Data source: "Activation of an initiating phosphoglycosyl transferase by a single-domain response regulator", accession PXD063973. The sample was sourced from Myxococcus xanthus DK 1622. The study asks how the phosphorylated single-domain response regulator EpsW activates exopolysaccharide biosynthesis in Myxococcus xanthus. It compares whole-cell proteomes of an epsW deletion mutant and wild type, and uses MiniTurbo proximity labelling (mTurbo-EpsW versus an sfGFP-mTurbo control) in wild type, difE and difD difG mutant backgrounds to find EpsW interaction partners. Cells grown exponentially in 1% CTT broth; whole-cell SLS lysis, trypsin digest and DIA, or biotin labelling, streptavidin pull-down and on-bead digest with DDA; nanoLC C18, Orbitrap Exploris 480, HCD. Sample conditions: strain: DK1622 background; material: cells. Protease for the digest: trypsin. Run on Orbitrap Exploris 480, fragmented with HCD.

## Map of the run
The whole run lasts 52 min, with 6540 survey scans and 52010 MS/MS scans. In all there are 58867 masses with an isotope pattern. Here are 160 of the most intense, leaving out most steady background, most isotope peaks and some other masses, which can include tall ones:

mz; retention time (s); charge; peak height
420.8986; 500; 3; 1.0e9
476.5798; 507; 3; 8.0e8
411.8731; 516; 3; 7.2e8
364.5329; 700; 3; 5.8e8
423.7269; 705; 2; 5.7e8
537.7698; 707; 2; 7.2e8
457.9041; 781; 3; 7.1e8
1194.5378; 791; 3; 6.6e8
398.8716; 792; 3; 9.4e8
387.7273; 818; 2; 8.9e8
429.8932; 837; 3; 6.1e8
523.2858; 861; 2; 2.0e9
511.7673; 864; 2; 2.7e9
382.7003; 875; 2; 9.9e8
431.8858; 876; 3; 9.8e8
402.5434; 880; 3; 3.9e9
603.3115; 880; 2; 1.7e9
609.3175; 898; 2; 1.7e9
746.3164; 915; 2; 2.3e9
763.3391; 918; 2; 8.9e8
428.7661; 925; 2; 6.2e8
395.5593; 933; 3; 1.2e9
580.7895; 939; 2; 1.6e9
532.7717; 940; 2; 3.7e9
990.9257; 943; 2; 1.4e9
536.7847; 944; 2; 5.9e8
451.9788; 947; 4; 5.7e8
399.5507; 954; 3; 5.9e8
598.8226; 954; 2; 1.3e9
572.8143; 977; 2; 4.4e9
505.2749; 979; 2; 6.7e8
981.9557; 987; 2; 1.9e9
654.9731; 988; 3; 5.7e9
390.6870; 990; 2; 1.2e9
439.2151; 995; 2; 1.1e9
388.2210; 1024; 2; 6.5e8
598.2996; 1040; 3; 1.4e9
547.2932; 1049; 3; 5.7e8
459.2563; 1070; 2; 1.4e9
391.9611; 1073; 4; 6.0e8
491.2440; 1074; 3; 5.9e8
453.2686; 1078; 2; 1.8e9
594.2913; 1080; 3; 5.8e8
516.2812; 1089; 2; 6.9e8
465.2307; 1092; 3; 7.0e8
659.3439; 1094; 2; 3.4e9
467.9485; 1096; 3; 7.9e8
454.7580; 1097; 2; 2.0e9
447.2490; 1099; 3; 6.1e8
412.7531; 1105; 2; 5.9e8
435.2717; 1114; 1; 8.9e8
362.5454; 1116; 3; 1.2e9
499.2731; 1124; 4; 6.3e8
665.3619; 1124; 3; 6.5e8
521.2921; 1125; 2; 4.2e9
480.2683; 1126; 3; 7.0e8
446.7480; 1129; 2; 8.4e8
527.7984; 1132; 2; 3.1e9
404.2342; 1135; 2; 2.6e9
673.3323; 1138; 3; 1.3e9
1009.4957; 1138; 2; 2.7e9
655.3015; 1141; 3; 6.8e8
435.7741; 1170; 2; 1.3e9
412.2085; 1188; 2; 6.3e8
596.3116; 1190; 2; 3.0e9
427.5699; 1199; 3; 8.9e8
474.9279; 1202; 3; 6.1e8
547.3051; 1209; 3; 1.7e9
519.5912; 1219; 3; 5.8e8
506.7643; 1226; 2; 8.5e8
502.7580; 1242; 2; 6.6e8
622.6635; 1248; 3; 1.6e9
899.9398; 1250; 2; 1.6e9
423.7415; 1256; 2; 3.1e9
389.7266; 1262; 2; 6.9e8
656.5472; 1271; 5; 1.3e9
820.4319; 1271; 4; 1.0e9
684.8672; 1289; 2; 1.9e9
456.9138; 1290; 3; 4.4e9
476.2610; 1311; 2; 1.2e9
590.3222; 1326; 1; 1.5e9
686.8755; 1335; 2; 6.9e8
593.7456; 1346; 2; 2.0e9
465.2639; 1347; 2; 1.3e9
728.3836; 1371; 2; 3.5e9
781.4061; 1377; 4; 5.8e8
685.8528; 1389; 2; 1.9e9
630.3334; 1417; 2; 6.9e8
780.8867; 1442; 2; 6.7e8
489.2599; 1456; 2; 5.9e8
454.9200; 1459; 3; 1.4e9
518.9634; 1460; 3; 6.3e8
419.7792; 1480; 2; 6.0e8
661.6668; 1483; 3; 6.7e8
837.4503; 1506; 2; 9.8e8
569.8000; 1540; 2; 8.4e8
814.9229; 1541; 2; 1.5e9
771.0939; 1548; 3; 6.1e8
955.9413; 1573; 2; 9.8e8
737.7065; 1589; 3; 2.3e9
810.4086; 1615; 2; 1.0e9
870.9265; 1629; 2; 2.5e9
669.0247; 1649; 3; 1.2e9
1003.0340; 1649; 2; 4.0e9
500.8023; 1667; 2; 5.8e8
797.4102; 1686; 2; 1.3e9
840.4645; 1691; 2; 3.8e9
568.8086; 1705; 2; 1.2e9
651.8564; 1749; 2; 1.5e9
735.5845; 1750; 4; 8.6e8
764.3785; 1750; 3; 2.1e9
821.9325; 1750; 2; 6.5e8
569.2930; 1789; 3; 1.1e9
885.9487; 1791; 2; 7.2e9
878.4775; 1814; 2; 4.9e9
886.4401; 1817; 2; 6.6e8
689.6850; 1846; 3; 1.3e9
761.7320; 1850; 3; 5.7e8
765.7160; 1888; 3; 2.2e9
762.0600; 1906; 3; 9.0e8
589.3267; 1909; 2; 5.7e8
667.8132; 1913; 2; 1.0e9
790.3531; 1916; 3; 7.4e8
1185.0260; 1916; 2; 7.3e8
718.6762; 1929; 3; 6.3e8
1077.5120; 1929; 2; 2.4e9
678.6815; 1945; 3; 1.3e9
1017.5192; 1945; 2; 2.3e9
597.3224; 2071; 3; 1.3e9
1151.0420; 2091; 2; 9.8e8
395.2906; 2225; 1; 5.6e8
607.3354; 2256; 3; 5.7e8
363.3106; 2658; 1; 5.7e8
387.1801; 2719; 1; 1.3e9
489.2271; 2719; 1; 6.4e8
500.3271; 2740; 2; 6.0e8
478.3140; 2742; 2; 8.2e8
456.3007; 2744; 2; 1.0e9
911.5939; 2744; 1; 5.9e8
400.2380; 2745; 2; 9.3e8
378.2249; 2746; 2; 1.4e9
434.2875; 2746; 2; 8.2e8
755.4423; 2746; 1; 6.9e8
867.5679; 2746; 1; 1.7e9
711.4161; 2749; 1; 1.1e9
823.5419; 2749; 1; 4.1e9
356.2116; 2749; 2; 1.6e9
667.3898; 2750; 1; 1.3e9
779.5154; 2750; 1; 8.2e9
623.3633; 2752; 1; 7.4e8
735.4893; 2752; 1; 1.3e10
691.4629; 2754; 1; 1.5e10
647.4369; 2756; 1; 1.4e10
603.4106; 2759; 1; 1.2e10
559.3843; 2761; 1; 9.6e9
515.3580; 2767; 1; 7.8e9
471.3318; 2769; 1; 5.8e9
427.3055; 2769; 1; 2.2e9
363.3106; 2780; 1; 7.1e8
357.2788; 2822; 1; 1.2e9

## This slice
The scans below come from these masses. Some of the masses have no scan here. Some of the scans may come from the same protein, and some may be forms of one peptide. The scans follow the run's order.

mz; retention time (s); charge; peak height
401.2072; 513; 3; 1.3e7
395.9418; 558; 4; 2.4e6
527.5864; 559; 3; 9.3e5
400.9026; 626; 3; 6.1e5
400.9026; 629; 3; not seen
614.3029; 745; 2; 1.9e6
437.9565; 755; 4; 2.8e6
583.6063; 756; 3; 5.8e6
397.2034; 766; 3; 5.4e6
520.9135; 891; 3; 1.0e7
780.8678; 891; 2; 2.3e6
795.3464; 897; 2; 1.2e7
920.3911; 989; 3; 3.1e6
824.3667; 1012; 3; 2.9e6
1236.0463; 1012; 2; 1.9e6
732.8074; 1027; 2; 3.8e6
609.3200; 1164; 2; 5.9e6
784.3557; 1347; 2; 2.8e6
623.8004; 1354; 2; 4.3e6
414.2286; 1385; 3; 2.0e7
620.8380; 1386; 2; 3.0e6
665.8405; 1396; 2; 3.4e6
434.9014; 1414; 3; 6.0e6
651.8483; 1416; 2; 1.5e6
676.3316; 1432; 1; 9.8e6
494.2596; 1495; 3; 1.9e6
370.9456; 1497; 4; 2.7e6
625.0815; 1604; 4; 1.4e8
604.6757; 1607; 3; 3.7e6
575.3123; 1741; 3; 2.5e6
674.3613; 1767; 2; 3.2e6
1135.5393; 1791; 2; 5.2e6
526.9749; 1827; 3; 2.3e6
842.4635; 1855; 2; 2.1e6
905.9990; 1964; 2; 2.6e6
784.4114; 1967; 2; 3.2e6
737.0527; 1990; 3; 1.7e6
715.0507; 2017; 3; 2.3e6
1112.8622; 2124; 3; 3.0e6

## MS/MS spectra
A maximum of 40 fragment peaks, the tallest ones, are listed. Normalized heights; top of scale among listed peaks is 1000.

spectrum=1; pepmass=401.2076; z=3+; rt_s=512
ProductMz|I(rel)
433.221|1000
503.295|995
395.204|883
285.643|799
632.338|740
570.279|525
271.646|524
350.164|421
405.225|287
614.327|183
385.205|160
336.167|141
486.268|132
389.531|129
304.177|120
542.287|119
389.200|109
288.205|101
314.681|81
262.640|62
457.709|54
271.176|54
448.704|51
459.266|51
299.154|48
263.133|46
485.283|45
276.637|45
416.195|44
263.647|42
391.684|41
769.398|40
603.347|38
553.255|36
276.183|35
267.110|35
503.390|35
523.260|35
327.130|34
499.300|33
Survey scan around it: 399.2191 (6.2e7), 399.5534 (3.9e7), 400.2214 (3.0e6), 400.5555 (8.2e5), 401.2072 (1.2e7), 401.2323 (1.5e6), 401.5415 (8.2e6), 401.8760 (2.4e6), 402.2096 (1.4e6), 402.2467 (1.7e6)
Sequence: RFEHETNLR (99%)
Annotated peaks:
y(2)	288.205
y(4)	503.295
y(5)	632.338
y(6)	769.398
y(6)^2+	385.205
y(8)^2+	523.260
b(2)	304.177
b(3)	433.221
b(4)	570.279
b(4)^2+	285.643
b(5)^2+	350.164
b(7)^2+	457.709
y(2)-NH3	271.176
y(4)-H2O	485.283
y(4)-NH3	486.268
y(5)-H2O	614.327
b(3)-NH3	416.195
b(4)-NH3	553.255
b(4)-H2O^2+	276.637
b(6)-H2O^2+	391.684
b(7)-H2O^2+	448.704
a(2)	276.183
a(3)	405.225
a(4)	542.287
precursor-H2O^3+	395.204
int EH	267.110

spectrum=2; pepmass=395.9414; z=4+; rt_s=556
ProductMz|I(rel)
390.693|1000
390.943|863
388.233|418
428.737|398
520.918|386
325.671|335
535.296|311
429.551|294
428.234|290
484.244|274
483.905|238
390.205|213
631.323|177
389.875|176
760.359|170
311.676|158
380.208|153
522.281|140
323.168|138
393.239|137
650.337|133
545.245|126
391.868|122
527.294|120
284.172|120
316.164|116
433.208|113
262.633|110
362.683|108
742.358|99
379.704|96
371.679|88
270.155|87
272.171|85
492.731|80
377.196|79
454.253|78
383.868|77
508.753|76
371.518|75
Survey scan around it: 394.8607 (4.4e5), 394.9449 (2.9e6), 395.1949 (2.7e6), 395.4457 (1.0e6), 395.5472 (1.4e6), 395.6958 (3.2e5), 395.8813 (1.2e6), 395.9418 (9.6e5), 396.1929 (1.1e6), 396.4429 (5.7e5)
Sequence: SPHQGQSVEFAEHK (90%)
Annotated peaks:
y(2)	284.172
y(4)	484.244
y(5)	631.323
y(5)^2+	316.164
y(6)	760.359
y(6)-H2O	742.358
y(6)-H2O^2+	371.679
Further peaks fit a co-eluting peptide: VRHEQFGVGR, 3+, precursor 395.55. Ions: y(4) 388.233, b(3) 393.239, b(4) 522.281, y(5) 535.296, b(5) 650.337

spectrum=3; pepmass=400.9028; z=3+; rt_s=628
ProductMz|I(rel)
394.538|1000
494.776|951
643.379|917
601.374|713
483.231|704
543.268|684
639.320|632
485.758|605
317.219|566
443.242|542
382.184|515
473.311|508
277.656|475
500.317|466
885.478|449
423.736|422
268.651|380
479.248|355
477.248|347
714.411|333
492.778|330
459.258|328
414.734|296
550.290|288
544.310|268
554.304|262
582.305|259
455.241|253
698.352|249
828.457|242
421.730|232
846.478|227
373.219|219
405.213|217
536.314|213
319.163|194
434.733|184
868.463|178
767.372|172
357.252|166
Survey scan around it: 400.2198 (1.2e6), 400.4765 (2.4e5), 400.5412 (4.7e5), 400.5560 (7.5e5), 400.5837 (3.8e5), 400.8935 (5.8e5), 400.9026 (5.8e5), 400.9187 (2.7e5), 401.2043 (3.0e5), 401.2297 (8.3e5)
Sequence: LVAATNKDLQK (99%)
Annotated peaks:
y(6)^2+	373.219
y(7)	846.478
y(7)^2+	423.736
y(8)^2+	459.258
y(9)^2+	494.776
y(10)^2+	544.310
y(7)-H2O	828.457
y(7)-H2O^2+	414.734

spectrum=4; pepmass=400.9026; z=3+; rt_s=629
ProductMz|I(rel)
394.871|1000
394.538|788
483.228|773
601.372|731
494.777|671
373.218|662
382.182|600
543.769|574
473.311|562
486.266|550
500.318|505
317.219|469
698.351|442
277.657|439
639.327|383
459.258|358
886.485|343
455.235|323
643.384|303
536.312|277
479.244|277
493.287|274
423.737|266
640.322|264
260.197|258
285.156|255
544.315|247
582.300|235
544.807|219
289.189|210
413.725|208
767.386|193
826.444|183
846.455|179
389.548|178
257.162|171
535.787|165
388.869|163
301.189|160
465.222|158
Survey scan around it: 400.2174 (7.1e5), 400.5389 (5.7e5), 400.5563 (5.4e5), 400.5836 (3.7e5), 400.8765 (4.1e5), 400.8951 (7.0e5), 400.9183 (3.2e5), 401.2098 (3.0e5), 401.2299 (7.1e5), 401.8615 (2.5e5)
Same precursor as scan 3 and at about the same time. Shared peaks include that scan's y(6)^2+, y(7)^2+, y(8)^2+, y(9)^2+ and y(10)^2+.
Sequence: LVAATNKDLQK (98%)
Annotated peaks:
y(6)^2+	373.218
y(7)	846.455
y(7)^2+	423.737
y(8)^2+	459.258
y(9)^2+	494.777
y(10)^2+	544.315
y(2)-H2O	257.162
y(9)-NH3^2+	486.266
y(10)-NH3^2+	535.787

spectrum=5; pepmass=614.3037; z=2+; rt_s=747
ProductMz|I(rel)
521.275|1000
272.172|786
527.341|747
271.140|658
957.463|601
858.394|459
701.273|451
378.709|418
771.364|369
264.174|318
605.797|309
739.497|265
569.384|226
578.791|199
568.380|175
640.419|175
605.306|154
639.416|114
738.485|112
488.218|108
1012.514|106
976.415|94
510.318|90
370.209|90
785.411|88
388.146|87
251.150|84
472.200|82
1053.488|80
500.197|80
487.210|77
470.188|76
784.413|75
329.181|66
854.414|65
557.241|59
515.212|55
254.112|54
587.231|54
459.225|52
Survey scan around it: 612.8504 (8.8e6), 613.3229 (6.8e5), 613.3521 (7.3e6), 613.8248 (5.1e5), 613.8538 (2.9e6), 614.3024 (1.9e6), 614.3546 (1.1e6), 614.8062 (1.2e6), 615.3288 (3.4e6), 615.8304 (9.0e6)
Sequence: NGVVSPGETDPR (90%)
Annotated peaks:
y(2)	272.172
y(7)	771.364
y(8)	858.394
y(9)	957.463
b(3)	271.140
b(4)	370.209
b(11)	1053.488
b(3)-NH3	254.112
int PGETD	500.197

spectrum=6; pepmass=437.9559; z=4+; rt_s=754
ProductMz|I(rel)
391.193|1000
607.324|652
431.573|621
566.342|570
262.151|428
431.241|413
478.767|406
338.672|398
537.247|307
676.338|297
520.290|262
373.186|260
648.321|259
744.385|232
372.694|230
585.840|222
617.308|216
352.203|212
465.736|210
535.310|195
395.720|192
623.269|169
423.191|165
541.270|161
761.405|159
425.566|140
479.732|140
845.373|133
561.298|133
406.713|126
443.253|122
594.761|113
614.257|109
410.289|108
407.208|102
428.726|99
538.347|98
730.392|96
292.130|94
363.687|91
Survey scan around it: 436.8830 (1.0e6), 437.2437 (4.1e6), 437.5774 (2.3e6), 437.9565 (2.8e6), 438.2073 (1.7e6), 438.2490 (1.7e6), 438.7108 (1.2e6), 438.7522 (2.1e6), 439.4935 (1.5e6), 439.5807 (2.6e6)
Sequence: KRDTDGDGLDDGLESR (90%)
Annotated peaks:
y(2)	262.151
y(3)	391.193
y(5)	561.298
b(8)	845.373
b(8)^2+	423.191
b(9)^2+	479.732
b(10)^2+	537.247
b(11)^2+	594.761
b(12)^2+	623.269
y(3)-H2O	373.186

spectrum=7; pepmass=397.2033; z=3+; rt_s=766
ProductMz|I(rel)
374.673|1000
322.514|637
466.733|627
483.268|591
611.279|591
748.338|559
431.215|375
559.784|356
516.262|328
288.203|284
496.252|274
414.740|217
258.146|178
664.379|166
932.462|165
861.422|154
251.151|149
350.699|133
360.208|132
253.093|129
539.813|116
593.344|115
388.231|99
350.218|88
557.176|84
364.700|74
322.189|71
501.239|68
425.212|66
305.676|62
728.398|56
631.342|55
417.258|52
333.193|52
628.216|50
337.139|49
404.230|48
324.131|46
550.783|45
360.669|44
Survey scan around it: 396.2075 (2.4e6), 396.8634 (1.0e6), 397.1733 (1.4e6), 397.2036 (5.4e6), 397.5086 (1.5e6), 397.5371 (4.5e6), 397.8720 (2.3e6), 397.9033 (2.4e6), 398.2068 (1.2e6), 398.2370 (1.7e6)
Sequence: ASVALHDASYR (99%)
Annotated peaks:
y(3)	425.212
y(4)	496.252
y(5)	611.279
y(6)	748.338
y(6)^2+	374.673
y(7)	861.422
y(7)^2+	431.215
y(8)	932.462
y(8)^2+	466.733
y(10)^2+	559.784
b(3)	258.146
y(10)-H2O^2+	550.783
int LH	251.151
int HD	253.093
int ALH	322.189
int HDA	324.131

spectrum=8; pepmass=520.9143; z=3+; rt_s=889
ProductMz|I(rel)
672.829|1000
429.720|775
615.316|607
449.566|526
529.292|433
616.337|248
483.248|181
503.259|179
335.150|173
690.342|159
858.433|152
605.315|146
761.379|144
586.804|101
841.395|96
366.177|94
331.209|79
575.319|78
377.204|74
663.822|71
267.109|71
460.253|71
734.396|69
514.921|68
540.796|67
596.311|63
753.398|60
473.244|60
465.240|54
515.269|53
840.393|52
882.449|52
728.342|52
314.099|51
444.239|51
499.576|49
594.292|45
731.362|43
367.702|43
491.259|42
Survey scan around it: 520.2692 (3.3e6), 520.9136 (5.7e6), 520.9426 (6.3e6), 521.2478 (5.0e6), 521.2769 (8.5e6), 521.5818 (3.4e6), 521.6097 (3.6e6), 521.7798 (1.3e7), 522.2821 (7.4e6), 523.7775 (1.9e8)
Sequence: DTDGDGIRDGVEVGR (99%)
Annotated peaks:
y(3)	331.209
y(4)	460.253
y(6)	616.337
y(7)	731.362
y(8)^2+	444.239
y(10)^2+	529.292
y(11)^2+	586.804
y(12)^2+	615.316
y(13)^2+	672.829
y(13)-H2O^2+	663.822
b(3)-H2O	314.099

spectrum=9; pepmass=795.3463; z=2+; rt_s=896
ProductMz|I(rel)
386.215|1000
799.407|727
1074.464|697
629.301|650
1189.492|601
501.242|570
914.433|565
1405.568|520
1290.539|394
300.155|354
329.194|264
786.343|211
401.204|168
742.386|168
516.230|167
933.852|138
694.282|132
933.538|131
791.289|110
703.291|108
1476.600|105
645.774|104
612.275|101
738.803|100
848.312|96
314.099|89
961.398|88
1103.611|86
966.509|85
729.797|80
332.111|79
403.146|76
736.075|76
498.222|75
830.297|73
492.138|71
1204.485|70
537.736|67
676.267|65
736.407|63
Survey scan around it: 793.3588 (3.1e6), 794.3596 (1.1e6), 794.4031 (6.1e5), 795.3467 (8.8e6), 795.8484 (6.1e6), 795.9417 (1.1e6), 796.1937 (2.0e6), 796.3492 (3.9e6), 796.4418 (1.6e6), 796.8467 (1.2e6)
Sequence: LADTDC[+57.0215]DGLQDGPGR (99%)
Annotated peaks:
y(3)	329.194
y(4)	386.215
y(5)	501.242
y(6)	629.301
y(7)	742.386
y(8)	799.407
y(9)	914.433
y(10)	1074.464
y(10)^2+	537.736
y(11)	1189.492
y(12)	1290.539
y(12)^2+	645.774
y(13)	1405.568
y(13)^2+	703.291
y(14)	1476.600
y(14)^2+	738.803
b(3)	300.155
b(4)	401.204
b(5)	516.230
b(6)	676.267
b(7)	791.289
b(8)	848.312
b(9)	961.398
b(11)	1204.485
y(6)-NH3	612.275
y(13)-H2O^2+	694.282
y(14)-H2O^2+	729.797
b(5)-H2O	498.222
b(8)-H2O	830.297
precursor-H2O^2+	786.343
int DTD-H2O	314.099
int DTD	332.111
int ADTD	403.146
int DTDC[+57.0215]	492.138

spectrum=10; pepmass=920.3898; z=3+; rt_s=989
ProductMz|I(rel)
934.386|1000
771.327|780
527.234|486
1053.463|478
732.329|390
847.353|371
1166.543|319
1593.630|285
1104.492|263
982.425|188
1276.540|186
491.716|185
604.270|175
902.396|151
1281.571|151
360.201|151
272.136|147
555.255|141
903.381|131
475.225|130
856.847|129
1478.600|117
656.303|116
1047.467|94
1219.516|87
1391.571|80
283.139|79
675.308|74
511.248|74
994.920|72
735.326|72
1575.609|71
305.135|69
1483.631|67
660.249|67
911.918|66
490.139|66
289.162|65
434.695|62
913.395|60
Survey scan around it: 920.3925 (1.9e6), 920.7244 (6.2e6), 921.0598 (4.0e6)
Sequence: RDPGETDPNAIDSDGDGLSDGAEDANR (99%)
Annotated peaks:
y(2)	289.162
y(3)	360.201
y(4)	475.225
y(5)	604.270
y(6)	675.308
y(7)	732.329
y(8)	847.353
y(9)	934.386
y(10)	1047.467
y(11)	1104.492
y(12)	1219.516
y(13)	1276.540
y(14)	1391.571
y(15)	1478.600
y(16)	1593.630
y(20)^2+	994.920
b(2)	272.136
b(5)	555.255
b(6)	656.303
b(7)	771.327
b(8)^2+	434.695
b(9)	982.425
b(9)^2+	491.716
b(10)	1053.463
b(10)^2+	527.234
b(11)	1166.543
b(12)	1281.571
b(14)	1483.631
b(17)^2+	856.847
b(18)^2+	913.395
y(16)-H2O	1575.609
int PNA	283.139
int PNAID	511.248

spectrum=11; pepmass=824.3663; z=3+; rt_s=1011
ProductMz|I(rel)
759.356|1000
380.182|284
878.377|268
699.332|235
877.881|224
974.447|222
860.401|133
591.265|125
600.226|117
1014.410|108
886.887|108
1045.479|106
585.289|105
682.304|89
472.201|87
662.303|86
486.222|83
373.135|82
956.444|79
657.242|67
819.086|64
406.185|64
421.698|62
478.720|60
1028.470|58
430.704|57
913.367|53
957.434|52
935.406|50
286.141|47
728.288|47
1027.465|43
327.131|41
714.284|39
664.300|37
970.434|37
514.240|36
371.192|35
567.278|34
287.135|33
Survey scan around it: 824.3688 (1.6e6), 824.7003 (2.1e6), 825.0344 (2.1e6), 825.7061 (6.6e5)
Sequence: VDAGELNPNDSADGAANTPAGQAC[+57.0215]R (90%)
Annotated peaks:
y(3)	406.185
y(5)	591.265
y(6)	662.303
y(7)	759.356
y(7)^2+	380.182
y(8)	860.401
y(8)^2+	430.704
y(9)	974.447
y(10)	1045.479
y(18)^2+	886.887
b(3)	286.141
b(5)	472.201
b(6)	585.289
b(7)	699.332
y(8)-H2O^2+	421.698
y(9)-H2O	956.444
y(9)-NH3	957.434
y(9)-H2O^2+	478.720
y(10)-H2O	1027.465
y(10)-NH3	1028.470
y(10)-H2O^2+	514.240
y(18)-H2O^2+	877.881
y(18)-NH3^2+	878.377
y(19)-NH3^2+	935.406
b(6)-H2O	567.278
b(7)-NH3	682.304
int ANT	287.135
int PND	327.131
int AGEL	371.192
int DAGE	373.135
int PNDSAD	600.226

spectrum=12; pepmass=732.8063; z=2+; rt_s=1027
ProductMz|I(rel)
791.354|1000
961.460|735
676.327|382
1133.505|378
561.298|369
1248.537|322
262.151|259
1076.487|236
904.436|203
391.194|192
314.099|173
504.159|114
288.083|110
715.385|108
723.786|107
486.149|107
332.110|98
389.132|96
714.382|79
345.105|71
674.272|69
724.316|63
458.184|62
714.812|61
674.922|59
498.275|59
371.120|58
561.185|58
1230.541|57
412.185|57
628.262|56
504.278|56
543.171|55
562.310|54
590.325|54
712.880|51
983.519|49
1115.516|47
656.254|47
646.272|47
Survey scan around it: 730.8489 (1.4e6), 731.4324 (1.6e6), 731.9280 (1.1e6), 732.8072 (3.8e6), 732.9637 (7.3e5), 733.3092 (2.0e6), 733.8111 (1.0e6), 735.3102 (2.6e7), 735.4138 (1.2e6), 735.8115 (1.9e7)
Against scan 6, the neutral mass is about 284.20 Da lighter. Recurring here: that scan's y(2), y(3) and y(5). Moved by the same mass: that scan's b(8) to 561.185 (b(6) here).
Sequence: DTDGDGLDDGLESR (99%)
Annotated peaks:
y(2)	262.151
y(3)	391.194
y(4)	504.278
y(5)	561.298
y(6)	676.327
y(7)	791.354
y(8)	904.436
y(9)	961.460
y(10)	1076.487
y(11)	1133.505
y(12)	1248.537
b(3)	332.110
b(4)	389.132
b(5)	504.159
b(6)	561.185
b(3)-H2O	314.099
b(4)-H2O	371.120
b(5)-H2O	486.149
b(6)-H2O	543.171
b(7)-H2O	656.254
int DGD	288.083
int DGDG	345.105

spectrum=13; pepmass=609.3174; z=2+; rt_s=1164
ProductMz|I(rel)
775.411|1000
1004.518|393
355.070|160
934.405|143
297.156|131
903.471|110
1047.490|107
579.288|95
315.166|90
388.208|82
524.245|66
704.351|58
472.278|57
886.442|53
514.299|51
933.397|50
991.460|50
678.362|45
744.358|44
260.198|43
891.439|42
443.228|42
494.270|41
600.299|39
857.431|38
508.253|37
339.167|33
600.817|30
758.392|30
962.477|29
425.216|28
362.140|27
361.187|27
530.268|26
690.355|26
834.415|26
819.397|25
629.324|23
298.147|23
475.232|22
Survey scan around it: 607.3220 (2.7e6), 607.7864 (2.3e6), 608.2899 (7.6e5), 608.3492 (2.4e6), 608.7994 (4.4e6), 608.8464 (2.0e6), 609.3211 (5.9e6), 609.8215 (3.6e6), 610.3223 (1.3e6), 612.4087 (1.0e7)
Sequence: NVTQPVAFDAR (99%)
Annotated peaks:
y(3)	361.187
y(4)	508.253
y(5)	579.288
y(6)	678.362
y(7)	775.411
y(7)^2+	388.208
y(8)	903.471
y(9)	1004.518
b(3)	315.166
b(4)	443.228
y(7)-NH3	758.392
y(8)-NH3	886.442
b(3)-H2O	297.156
b(4)-H2O	425.216

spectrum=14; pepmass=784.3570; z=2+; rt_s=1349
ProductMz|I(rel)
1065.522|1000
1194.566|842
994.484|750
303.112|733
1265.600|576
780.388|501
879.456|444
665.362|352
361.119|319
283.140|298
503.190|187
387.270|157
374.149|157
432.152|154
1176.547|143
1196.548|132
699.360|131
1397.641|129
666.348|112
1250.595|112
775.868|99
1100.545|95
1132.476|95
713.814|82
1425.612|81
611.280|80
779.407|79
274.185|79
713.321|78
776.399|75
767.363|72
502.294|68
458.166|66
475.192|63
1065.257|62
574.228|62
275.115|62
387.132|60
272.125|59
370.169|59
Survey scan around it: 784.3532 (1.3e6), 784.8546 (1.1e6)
Sequence: AAC[+57.0215]AEADVDYDLVR (99%)
Annotated peaks:
y(2)	274.185
y(3)	387.270
y(4)	502.294
y(5)	665.362
y(6)	780.388
y(7)	879.456
y(8)	994.484
y(9)	1065.522
y(10)	1194.566
y(11)	1265.600
y(12)	1425.612
y(12)^2+	713.321
b(3)	303.112
b(4)	374.149
b(5)	503.190
b(6)	574.228
y(10)-H2O	1176.547
a(3)	275.115
int AEA	272.125
int C[+57.0215]AE	361.119
int AC[+57.0215]AE	432.152

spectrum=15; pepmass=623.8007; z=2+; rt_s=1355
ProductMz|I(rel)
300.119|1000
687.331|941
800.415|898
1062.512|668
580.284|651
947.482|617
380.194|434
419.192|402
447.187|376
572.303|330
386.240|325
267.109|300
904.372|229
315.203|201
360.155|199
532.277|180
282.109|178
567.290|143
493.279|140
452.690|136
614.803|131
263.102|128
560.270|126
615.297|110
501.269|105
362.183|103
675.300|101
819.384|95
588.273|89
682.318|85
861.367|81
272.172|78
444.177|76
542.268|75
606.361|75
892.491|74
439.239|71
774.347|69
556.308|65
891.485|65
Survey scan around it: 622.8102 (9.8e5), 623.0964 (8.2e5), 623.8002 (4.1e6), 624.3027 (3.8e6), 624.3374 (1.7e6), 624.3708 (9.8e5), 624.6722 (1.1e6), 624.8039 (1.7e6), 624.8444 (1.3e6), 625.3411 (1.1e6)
Sequence: SPDFLDADAAPK (99%)
Annotated peaks:
y(3)	315.203
y(4)	386.240
y(5)	501.269
y(6)	572.303
y(7)	687.331
y(8)	800.415
y(9)	947.482
y(10)	1062.512
y(11)^2+	580.284
b(3)	300.119
b(4)	447.187
b(5)	560.270
b(6)	675.300
b(8)	861.367
b(3)-H2O	282.109
a(4)	419.192
a(5)	532.277
precursor-H2O^2+	614.803
int DF	263.102
int PDF	360.155

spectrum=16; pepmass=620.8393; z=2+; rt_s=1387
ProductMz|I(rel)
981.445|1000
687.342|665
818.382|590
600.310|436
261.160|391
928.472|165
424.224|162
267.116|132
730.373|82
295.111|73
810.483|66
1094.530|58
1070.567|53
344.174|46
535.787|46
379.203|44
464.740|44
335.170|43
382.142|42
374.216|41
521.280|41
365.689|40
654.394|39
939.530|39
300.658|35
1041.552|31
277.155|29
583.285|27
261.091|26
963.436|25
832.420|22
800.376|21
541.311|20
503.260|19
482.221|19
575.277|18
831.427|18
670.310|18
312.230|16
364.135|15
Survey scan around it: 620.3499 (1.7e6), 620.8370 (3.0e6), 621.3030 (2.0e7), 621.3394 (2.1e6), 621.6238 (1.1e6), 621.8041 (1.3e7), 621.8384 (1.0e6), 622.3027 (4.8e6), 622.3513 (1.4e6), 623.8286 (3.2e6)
Sequence: AVMEGVLSGLHK (90%)
Annotated peaks:
y(5)	541.311
y(6)	654.394
y(8)	810.483
y(9)	939.530
y(10)	1070.567
y(10)^2+	535.787
Further peaks fit a co-eluting peptide: FLYMSPEQAR, 2+, precursor 621.30. Ions: b(2) 261.160, y(3) 374.216, b(3) 424.224, y(4) 503.260, y(5) 600.310, y(6) 687.342, y(7) 818.382, y(8) 981.445, y(9) 1094.530

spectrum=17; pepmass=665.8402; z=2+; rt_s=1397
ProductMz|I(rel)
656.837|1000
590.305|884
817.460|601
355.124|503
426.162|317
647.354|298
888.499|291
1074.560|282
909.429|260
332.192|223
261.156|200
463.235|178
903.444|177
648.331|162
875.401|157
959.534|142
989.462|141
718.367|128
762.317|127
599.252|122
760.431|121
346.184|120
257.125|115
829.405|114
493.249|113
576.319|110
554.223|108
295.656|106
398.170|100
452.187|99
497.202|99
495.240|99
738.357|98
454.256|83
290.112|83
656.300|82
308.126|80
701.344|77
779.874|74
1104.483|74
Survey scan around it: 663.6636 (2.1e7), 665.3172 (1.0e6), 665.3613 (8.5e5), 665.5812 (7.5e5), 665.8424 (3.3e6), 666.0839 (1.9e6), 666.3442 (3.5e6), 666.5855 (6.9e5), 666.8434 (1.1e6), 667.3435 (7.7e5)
Sequence: QQDAAGLALMAGGK (99%)
Annotated peaks:
y(3)	261.156
y(4)	332.192
y(5)	463.235
y(6)	576.319
y(7)	647.354
y(8)	760.431
y(9)	817.460
y(10)	888.499
y(11)	959.534
y(12)	1074.560
b(2)	257.125
b(3)-NH3	355.124
b(4)-NH3	426.162
b(5)-NH3	497.202
b(6)-NH3	554.223
precursor-H2O^2+	656.837

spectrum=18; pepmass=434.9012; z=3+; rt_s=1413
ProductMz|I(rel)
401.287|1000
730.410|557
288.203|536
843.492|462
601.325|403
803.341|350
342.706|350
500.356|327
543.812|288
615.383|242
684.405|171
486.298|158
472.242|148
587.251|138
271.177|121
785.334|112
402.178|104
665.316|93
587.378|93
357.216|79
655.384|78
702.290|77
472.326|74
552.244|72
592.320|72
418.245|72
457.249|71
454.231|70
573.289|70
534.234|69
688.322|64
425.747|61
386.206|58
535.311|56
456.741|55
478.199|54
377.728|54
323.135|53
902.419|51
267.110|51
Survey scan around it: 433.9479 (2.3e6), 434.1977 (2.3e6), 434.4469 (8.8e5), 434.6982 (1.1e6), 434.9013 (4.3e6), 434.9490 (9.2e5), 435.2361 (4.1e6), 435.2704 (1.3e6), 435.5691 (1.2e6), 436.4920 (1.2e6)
Sequence: TDDKLDDVLLR (99%)
Annotated peaks:
y(2)	288.203
y(3)	401.287
y(4)	500.356
y(5)	615.383
y(6)	730.410
y(7)	843.492
y(8)^2+	486.298
y(9)^2+	543.812
y(10)^2+	601.325
b(5)	573.289
b(6)	688.322
b(7)	803.341
b(7)^2+	402.178
b(8)	902.419
y(2)-NH3	271.177
y(10)-H2O^2+	592.320
b(7)-H2O	785.334
int DKL	357.216
int DDKL	472.242

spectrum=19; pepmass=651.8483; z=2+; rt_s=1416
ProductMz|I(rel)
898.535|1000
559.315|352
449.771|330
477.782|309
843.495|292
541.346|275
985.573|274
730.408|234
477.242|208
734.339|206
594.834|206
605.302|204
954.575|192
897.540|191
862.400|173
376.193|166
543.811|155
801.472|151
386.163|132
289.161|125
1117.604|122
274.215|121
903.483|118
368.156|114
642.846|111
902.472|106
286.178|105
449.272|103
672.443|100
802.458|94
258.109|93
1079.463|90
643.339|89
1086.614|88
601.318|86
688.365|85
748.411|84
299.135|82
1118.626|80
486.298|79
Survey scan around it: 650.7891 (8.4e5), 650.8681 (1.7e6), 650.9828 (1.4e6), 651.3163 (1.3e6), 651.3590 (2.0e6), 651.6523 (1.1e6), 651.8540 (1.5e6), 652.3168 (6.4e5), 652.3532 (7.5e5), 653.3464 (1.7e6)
Same neutral mass as scan 18, in a different charge state and at about the same time. The peaks in common include scan 18's y(6), y(7), y(8)^2+, y(9)^2+ and y(10)^2+.
Sequence: TDDKLDDVLLR (99%)
Annotated peaks:
y(6)	730.408
y(7)	843.495
y(8)^2+	486.298
y(9)	1086.614
y(9)^2+	543.811
y(10)^2+	601.318
y(8)-NH3^2+	477.782
precursor-H2O^2+	642.846
precursor-NH3^2+	643.339
Further peaks fit a co-eluting peptide: MKLTDVLAGC[+57.0215]GAEQTSGGR, 3+, precursor 650.98. Ions: y(3) 289.161, y(4) 376.193, y(5) 477.242, y(6) 605.302, b(6) 688.365, y(7) 734.339, y(9) 862.400

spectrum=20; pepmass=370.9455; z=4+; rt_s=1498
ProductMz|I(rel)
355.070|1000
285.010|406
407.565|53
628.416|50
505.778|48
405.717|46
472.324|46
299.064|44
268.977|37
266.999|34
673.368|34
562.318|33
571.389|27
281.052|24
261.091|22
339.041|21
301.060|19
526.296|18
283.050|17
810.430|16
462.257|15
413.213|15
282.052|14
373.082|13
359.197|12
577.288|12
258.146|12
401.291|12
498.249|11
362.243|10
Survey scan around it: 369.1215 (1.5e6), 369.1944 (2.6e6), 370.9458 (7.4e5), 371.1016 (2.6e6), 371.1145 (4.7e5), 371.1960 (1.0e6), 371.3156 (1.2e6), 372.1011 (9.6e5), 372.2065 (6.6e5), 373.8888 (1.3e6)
Sequence: MEPLSLHFLHEK (90%)
Annotated peaks:
y(3)	413.213
y(4)	526.296
y(5)	673.368
y(6)	810.430
y(6)^2+	405.717
y(7)^2+	462.257
y(8)^2+	505.778
y(9)^2+	562.318
y(10)^3+	407.565
b(2)	261.091
y(2)-H2O	258.146

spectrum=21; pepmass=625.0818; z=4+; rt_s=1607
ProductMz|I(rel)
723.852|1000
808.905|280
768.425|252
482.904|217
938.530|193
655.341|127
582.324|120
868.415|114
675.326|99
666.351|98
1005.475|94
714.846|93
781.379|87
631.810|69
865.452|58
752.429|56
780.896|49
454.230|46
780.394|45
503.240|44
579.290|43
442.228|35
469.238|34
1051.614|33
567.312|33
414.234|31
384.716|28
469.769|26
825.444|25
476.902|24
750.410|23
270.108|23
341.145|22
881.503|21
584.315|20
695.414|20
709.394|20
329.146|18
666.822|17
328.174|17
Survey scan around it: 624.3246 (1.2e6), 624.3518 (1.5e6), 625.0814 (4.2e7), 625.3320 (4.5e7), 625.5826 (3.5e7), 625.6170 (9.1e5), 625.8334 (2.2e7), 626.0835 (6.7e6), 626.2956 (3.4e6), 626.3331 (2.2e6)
Sequence: none found

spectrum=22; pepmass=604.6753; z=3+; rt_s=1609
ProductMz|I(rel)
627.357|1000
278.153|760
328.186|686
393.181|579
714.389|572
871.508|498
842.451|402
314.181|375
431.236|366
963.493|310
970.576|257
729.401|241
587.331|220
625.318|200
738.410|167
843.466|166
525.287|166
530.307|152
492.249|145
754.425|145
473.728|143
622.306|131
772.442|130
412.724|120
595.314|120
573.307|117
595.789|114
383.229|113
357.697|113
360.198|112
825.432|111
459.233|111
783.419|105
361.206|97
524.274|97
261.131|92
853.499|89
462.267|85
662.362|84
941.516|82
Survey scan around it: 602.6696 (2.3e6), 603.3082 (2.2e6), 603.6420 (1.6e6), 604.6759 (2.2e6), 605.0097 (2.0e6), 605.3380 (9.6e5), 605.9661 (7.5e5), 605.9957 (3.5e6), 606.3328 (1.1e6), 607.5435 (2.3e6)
Sequence: KVGWLTSVVQSPVAGQR (99%)
Annotated peaks:
y(3)	360.198
y(4)	431.236
y(5)	530.307
y(6)	627.357
y(6)^2+	314.181
y(7)	714.389
y(7)^2+	357.697
y(8)	842.451
y(9)	941.516
b(7)	772.442
b(8)	871.508
b(9)	970.576
y(8)-NH3	825.432
y(8)-H2O^2+	412.724
y(13)-H2O^2+	662.362
b(7)-H2O	754.425
b(8)-H2O	853.499

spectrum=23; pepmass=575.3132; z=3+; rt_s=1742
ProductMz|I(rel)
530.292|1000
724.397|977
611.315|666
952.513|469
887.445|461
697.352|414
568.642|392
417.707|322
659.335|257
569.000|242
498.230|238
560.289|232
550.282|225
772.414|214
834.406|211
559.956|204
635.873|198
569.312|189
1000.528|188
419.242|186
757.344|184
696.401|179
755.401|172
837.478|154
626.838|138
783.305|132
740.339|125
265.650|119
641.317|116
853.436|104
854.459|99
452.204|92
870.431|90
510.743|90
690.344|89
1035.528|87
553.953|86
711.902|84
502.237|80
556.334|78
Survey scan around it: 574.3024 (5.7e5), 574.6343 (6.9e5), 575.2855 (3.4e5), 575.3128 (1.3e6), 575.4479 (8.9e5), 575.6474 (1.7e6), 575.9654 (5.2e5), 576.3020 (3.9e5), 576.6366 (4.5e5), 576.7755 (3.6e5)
Sequence: REPDLLLDLEPGTGAK (90%)
Annotated peaks:
y(6)	530.292
y(6)^2+	265.650
y(7)	659.335
y(8)	772.414
y(9)	887.445
y(10)	1000.528
b(4)	498.230
b(5)	611.315
b(6)	724.397
b(7)	837.478
b(7)^2+	419.242
b(8)	952.513
y(7)-H2O	641.317
y(8)-NH3	755.401
a(6)	696.401
precursor-H2O^3+	569.312

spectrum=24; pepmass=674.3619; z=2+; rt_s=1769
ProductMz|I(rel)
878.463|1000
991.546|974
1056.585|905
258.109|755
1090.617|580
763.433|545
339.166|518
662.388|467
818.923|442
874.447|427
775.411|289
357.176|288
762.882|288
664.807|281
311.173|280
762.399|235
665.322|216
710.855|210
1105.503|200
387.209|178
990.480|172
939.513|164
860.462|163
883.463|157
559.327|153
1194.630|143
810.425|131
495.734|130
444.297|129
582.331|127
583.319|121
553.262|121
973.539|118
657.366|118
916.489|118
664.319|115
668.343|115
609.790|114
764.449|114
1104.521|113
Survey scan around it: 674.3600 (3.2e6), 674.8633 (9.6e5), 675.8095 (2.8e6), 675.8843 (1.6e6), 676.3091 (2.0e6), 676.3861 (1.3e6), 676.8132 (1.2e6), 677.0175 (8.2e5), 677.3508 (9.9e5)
Sequence: EQVIDTPFGTLK (90%)
Annotated peaks:
y(6)	662.388
y(7)	763.433
y(8)	878.463
y(9)	991.546
y(10)	1090.617
b(2)	258.109
b(3)	357.176
y(9)-H2O	973.539
b(3)-H2O	339.166

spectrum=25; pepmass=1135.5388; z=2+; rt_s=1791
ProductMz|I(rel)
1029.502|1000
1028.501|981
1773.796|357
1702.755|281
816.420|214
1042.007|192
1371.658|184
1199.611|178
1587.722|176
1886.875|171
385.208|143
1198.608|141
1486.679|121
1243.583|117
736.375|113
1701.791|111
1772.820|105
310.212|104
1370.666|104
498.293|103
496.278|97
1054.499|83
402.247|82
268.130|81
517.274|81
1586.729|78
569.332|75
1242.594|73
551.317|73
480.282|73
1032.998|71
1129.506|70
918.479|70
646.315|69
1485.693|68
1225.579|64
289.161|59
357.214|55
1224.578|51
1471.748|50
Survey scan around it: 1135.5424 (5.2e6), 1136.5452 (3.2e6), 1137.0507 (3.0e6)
Sequence: TSPVLADTDGDGIPDGLEDLNR (99%)
Annotated peaks:
y(2)	289.161
y(3)	402.247
y(4)	517.274
y(5)	646.315
y(7)	816.420
y(9)	1028.501
y(11)	1198.608
y(13)	1370.666
y(14)	1485.693
y(15)	1586.729
y(17)	1772.820
b(4)	385.208
b(5)	498.293
b(6)	569.332
b(12)	1129.506
b(13)	1242.594
y(20)-NH3^2+	1032.998
b(3)-H2O	268.130
b(5)-H2O	480.282
b(6)-H2O	551.317
b(13)-H2O	1224.578
a(4)	357.214
int PVL	310.212
int PVLAD	496.278
y(9) iso1	1029.502
y(11) iso1	1199.611
b(13)-H2O iso1	1225.579

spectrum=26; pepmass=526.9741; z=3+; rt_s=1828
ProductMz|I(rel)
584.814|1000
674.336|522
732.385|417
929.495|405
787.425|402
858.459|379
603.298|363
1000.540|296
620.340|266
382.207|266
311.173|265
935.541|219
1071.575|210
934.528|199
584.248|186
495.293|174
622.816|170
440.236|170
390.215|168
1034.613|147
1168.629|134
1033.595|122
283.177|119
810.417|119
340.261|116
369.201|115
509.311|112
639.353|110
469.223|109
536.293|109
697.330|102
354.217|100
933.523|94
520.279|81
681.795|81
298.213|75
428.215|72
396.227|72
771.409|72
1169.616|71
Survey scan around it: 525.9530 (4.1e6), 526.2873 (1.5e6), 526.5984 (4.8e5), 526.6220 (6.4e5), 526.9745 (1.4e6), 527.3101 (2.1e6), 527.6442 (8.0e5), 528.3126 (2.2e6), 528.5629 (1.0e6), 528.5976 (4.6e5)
Sequence: ILIAPAAAALAYAHGR (99%)
Annotated peaks:
y(3)	369.201
y(4)	440.236
y(5)	603.298
y(6)	674.336
y(7)	787.425
y(8)	858.459
y(9)	929.495
y(10)	1000.540
y(11)	1071.575
y(11)^2+	536.293
y(12)	1168.629
y(12)^2+	584.814
y(13)^2+	620.340
b(3)	340.261
int LIA	298.213
int APAA	311.173
int PAAAA	382.207
int PAAAAL	495.293

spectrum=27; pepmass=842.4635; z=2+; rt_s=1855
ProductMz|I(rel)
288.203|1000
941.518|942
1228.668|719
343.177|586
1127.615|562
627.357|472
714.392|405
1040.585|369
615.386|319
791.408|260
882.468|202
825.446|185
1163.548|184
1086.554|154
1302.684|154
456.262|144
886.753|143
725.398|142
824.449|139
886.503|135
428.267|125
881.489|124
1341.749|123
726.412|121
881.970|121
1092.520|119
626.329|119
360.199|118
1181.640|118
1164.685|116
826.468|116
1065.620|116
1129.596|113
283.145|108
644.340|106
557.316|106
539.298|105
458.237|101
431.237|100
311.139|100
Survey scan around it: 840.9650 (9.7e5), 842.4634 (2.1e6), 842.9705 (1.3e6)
Relative to scan 22, this peptide measures about 128.09 Da lighter. Shared peaks include that scan's y(3), y(4), y(6), y(7) and y(9). Moved by the same mass: scan 22's b(7) to 644.340 (b(6) here).
Sequence: VGWLTSVVQSPVAGQR (99%)
Annotated peaks:
y(3)	360.199
y(4)	431.237
y(6)	627.357
y(7)	714.392
y(9)	941.518
y(10)	1040.585
y(11)	1127.615
y(12)	1228.668
y(13)	1341.749
b(3)	343.177
b(4)	456.262
b(6)	644.340
b(5)-H2O	539.298
b(6)-H2O	626.329
b(7)-H2O	725.398
a(4)	428.267
int GWLT	458.237

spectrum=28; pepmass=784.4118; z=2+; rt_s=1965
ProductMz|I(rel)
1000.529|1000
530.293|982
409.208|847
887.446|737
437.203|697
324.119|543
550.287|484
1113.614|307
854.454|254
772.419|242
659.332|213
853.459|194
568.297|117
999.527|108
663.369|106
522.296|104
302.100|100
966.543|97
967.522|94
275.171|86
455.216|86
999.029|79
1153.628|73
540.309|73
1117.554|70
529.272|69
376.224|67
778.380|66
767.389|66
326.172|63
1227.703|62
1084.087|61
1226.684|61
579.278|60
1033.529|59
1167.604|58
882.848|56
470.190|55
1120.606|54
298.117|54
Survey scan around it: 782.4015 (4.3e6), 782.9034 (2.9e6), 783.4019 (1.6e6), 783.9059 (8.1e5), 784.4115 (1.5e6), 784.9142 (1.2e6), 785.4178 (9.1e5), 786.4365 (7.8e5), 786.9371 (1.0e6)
Relative to scan 23, this peptide measures about 156.11 Da lighter. Shared peaks include that scan's y(6), y(7), y(8), y(9) and y(10). Moved by the same mass: that scan's b(5) to 455.216 (b(4) here), b(6) to 568.297 (b(5) here).
Sequence: EPDLLLDLEPGTGAK (99%)
Annotated peaks:
y(3)	275.171
y(6)	530.293
y(7)	659.332
y(8)	772.419
y(9)	887.446
y(10)	1000.529
y(11)	1113.614
b(4)	455.216
b(5)	568.297
b(3)-H2O	324.119
b(4)-H2O	437.203
b(5)-H2O	550.287
b(6)-H2O	663.369
int PDL	326.172

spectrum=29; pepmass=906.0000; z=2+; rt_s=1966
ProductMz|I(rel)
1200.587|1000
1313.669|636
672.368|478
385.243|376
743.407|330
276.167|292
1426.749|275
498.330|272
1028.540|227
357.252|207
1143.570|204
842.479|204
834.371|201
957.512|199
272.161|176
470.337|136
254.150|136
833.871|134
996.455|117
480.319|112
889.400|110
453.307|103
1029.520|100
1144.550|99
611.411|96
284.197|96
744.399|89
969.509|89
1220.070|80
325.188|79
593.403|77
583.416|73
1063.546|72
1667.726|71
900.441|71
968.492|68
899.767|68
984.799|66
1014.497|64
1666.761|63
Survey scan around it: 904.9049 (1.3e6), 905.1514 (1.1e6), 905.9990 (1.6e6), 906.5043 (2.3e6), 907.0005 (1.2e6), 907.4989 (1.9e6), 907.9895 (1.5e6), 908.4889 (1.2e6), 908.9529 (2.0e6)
Sequence: LTGLLLGDADVAPGTELR (99%)
Annotated peaks:
y(6)	672.368
y(7)	743.407
y(8)	842.479
y(9)	957.512
y(10)	1028.540
y(11)	1143.570
y(12)	1200.587
y(13)	1313.669
y(14)	1426.749
b(3)	272.161
b(4)	385.243
b(5)	498.330
b(6)	611.411
b(10)	969.509
b(3)-H2O	254.150
b(5)-H2O	480.319
b(6)-H2O	593.403
a(4)	357.252
a(5)	470.337
a(6)	583.416
int GLL	284.197
int VAPG	325.188

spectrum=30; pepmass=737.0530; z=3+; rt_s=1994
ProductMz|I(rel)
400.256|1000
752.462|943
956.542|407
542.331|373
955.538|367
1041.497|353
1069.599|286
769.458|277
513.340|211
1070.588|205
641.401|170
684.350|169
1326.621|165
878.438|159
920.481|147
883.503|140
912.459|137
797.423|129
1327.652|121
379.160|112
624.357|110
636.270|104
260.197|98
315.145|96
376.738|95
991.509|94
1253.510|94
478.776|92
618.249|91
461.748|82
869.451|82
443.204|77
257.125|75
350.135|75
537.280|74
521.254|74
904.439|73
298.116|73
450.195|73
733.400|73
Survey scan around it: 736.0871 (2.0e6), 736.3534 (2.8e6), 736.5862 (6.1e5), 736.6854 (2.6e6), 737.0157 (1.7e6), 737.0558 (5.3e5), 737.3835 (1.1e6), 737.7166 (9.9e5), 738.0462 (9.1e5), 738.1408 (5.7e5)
Sequence: AHGGTLFLDEVGEMPLPAQVK (90%)
Annotated peaks:
y(5)	542.331
y(7)	752.462
y(7)^2+	376.738
y(8)	883.503
b(6)	537.280
b(7)	684.350
b(8)	797.423
b(9)	912.459
b(10)	1041.497
b(10)^2+	521.254
b(13)	1326.621
Further peaks fit a co-eluting peptide: SQYANAMEGDALWQQLPVGK, 3+, precursor 736.02. Ions: b(3) 379.160, y(4) 400.256, y(5) 513.340, y(6) 641.401, y(7) 769.458, y(8) 955.538

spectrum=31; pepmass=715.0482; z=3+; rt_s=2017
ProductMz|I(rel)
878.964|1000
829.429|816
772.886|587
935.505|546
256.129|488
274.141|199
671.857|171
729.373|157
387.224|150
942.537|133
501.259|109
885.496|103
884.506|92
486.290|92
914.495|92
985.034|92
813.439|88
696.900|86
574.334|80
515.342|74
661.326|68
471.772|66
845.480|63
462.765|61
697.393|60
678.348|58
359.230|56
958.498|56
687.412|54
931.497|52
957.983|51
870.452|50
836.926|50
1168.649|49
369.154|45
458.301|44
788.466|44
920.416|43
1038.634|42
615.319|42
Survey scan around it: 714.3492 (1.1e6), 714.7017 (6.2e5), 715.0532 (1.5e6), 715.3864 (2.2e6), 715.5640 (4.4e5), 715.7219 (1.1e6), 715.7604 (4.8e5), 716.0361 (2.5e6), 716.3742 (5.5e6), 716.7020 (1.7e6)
Sequence: SSVIVLSDLLDENQDALRR (99%)
Annotated peaks:
y(4)	515.342
y(8)^2+	501.259
y(10)^2+	615.319
y(11)^2+	671.857
y(12)^2+	729.373
y(13)^2+	772.886
y(14)^2+	829.429
y(15)^2+	878.964
y(16)^2+	935.505
b(3)	274.141
b(4)	387.224
b(5)	486.290
y(15)-NH3^2+	870.452
b(3)-H2O	256.129
a(4)	359.230
Further peaks fit a co-eluting peptide: QILSWYPSDNPGTLTNLAR, 3+, precursor 716.04. Ions: y(5) 574.334, y(6) 687.412, y(7) 788.466, y(8) 845.480, y(9) 942.537

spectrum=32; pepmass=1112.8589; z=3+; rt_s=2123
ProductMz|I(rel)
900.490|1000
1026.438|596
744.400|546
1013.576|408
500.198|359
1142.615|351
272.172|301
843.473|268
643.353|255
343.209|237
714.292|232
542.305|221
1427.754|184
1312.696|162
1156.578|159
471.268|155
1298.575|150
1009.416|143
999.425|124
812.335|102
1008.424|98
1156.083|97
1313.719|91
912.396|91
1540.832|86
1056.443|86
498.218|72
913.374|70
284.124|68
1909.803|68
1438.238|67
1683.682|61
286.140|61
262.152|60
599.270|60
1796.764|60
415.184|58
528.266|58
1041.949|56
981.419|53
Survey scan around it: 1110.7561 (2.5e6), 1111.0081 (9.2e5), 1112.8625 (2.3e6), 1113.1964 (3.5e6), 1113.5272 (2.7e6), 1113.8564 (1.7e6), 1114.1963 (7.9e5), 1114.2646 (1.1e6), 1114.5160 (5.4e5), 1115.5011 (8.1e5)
Sequence: VDPGETDPTNPDTDGDGLLDGLELGVTTAQAPR (99%)
Annotated peaks:
y(2)	272.172
y(3)	343.209
y(4)	471.268
y(5)	542.305
y(6)	643.353
y(7)	744.400
y(8)	843.473
y(9)	900.490
y(10)	1013.576
y(11)	1142.615
y(14)	1427.754
y(15)	1540.832
y(23)^2+	1156.083
b(5)	498.218
b(6)	599.270
b(7)	714.292
b(9)	912.396
b(10)	1026.438
b(18)	1796.764
b(10)-H2O	1008.424
b(10)-NH3	1009.416
int PGE	284.124
int DGL	286.140
int TDPT	415.184
int PGETD	500.198
y(23)^2+ iso1	1156.578

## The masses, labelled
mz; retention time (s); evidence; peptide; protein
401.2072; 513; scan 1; RFEHETNLR; DUF58 domain-containing protein (Q1CXZ4)
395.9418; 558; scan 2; SPHQGQSVEFAEHK; DUF58 domain-containing protein (Q1CXZ4)
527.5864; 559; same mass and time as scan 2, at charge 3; SPHQGQSVEFAEHK; DUF58 domain-containing protein (Q1CXZ4)
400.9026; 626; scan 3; LVAATNKDLQK; Sigma-54 dependent DNA-binding response regulator (Q1D9D8)
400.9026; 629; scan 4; LVAATNKDLQK; Sigma-54 dependent DNA-binding response regulator (Q1D9D8)
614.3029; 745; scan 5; NGVVSPGETDPR; Lipoprotein (Q1DDQ0)
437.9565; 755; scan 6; KRDTDGDGLDDGLESR; Lipoprotein (Q1DDQ0)
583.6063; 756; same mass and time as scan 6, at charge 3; KRDTDGDGLDDGLESR; Lipoprotein (Q1DDQ0)
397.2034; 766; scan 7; ASVALHDASYR; gcvT
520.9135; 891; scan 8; DTDGDGIRDGVEVGR; Lipoprotein (Q1DDQ0)
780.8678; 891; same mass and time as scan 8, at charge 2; DTDGDGIRDGVEVGR; Lipoprotein (Q1DDQ0)
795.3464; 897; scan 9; LADTDC[+57.0215]DGLQDGPGR; Lipoprotein (Q1DDQ0)
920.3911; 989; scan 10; RDPGETDPNAIDSDGDGLSDGAEDANR; Lipoprotein (Q1DDQ0)
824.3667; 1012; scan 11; VDAGELNPNDSADGAANTPAGQAC[+57.0215]R; Lipoprotein (Q1DDQ0)
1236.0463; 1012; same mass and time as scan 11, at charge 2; VDAGELNPNDSADGAANTPAGQAC[+57.0215]R; Lipoprotein (Q1DDQ0)
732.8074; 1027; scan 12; DTDGDGLDDGLESR; Lipoprotein (Q1DDQ0)
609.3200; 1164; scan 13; NVTQPVAFDAR; YceI-like family protein (Q1D3R2)
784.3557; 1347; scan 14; AAC[+57.0215]AEADVDYDLVR; DUF58 domain-containing protein (Q1CXZ4)
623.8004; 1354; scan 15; SPDFLDADAAPK; YceI-like family protein (Q1D3R2)
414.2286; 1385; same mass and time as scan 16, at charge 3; AVMEGVLSGLHK; DUF58 domain-containing protein (Q1CXZ4)
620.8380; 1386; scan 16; AVMEGVLSGLHK; DUF58 domain-containing protein (Q1CXZ4)
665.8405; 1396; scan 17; QQDAAGLALMAGGK; DUF58 domain-containing protein (Q1CXZ4)
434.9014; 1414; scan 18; TDDKLDDVLLR; DUF58 domain-containing protein (Q1CXZ4)
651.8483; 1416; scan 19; TDDKLDDVLLR; DUF58 domain-containing protein (Q1CXZ4)
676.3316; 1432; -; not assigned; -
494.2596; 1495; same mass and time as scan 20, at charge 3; MEPLSLHFLHEK; gcvT
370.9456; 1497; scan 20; MEPLSLHFLHEK; gcvT
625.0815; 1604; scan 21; not assigned; -
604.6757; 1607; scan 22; KVGWLTSVVQSPVAGQR; gcvT
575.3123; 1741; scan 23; REPDLLLDLEPGTGAK; gcvT
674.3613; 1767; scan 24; EQVIDTPFGTLK; Lipoprotein (Q1D427)
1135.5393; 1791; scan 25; TSPVLADTDGDGIPDGLEDLNR; Lipoprotein (Q1DDQ0)
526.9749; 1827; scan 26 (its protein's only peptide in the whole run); ILIAPAAAALAYAHGR; DnaK family protein (Q1D082) (rests on one peptide)
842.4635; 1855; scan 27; VGWLTSVVQSPVAGQR; gcvT
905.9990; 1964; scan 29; LTGLLLGDADVAPGTELR; gcvT
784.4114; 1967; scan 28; EPDLLLDLEPGTGAK; gcvT
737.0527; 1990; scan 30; AHGGTLFLDEVGEMPLPAQVK; Sigma-54 dependent DNA-binding response regulator (Q1D9D8)
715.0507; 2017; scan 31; SSVIVLSDLLDENQDALRR; DUF58 domain-containing protein (Q1CXZ4)
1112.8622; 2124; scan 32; VDPGETDPTNPDTDGDGLLDGLELGVTTAQAPR; Lipoprotein (Q1DDQ0)

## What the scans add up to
- Scans 1, 2, 14, 16, 17, 18, 19 and 31: 7 peptides of DUF58 domain-containing protein (MXAN_6611, Q1CXZ4). These scans cover residues 20-45, 71-79, 117-130, 176-194 and 259-283 of its 292 residues.
- Scans 3, 4 and 30: 2 peptides of Sigma-54 dependent DNA-binding response regulator (MXAN_2516, Q1D9D8). These scans cover residues 237-257 and 282-292 of its 468 residues.
- Scans 5, 6, 8, 9, 10, 11, 12, 25 and 32: 9 peptides of Lipoprotein (MXAN_0962, Q1DDQ0). These scans cover residues 111-125, 145-166, 170-224, 320-334, 348-380 and 420-444 of its 1130 residues.
- Scans 7, 20, 22, 23, 27, 28 and 29: 7 peptides of Glycine cleavage system T protein (gcvT, Q1CYQ7). These scans cover residues 1-12, 41-51, 102-117, 283-300 and 305-321 of its 356 residues.
- Scans 13 and 15: 2 peptides of YceI-like family protein (MXAN_4543, Q1D3R2). These scans cover residues 72-83 and 109-119 of its 178 residues.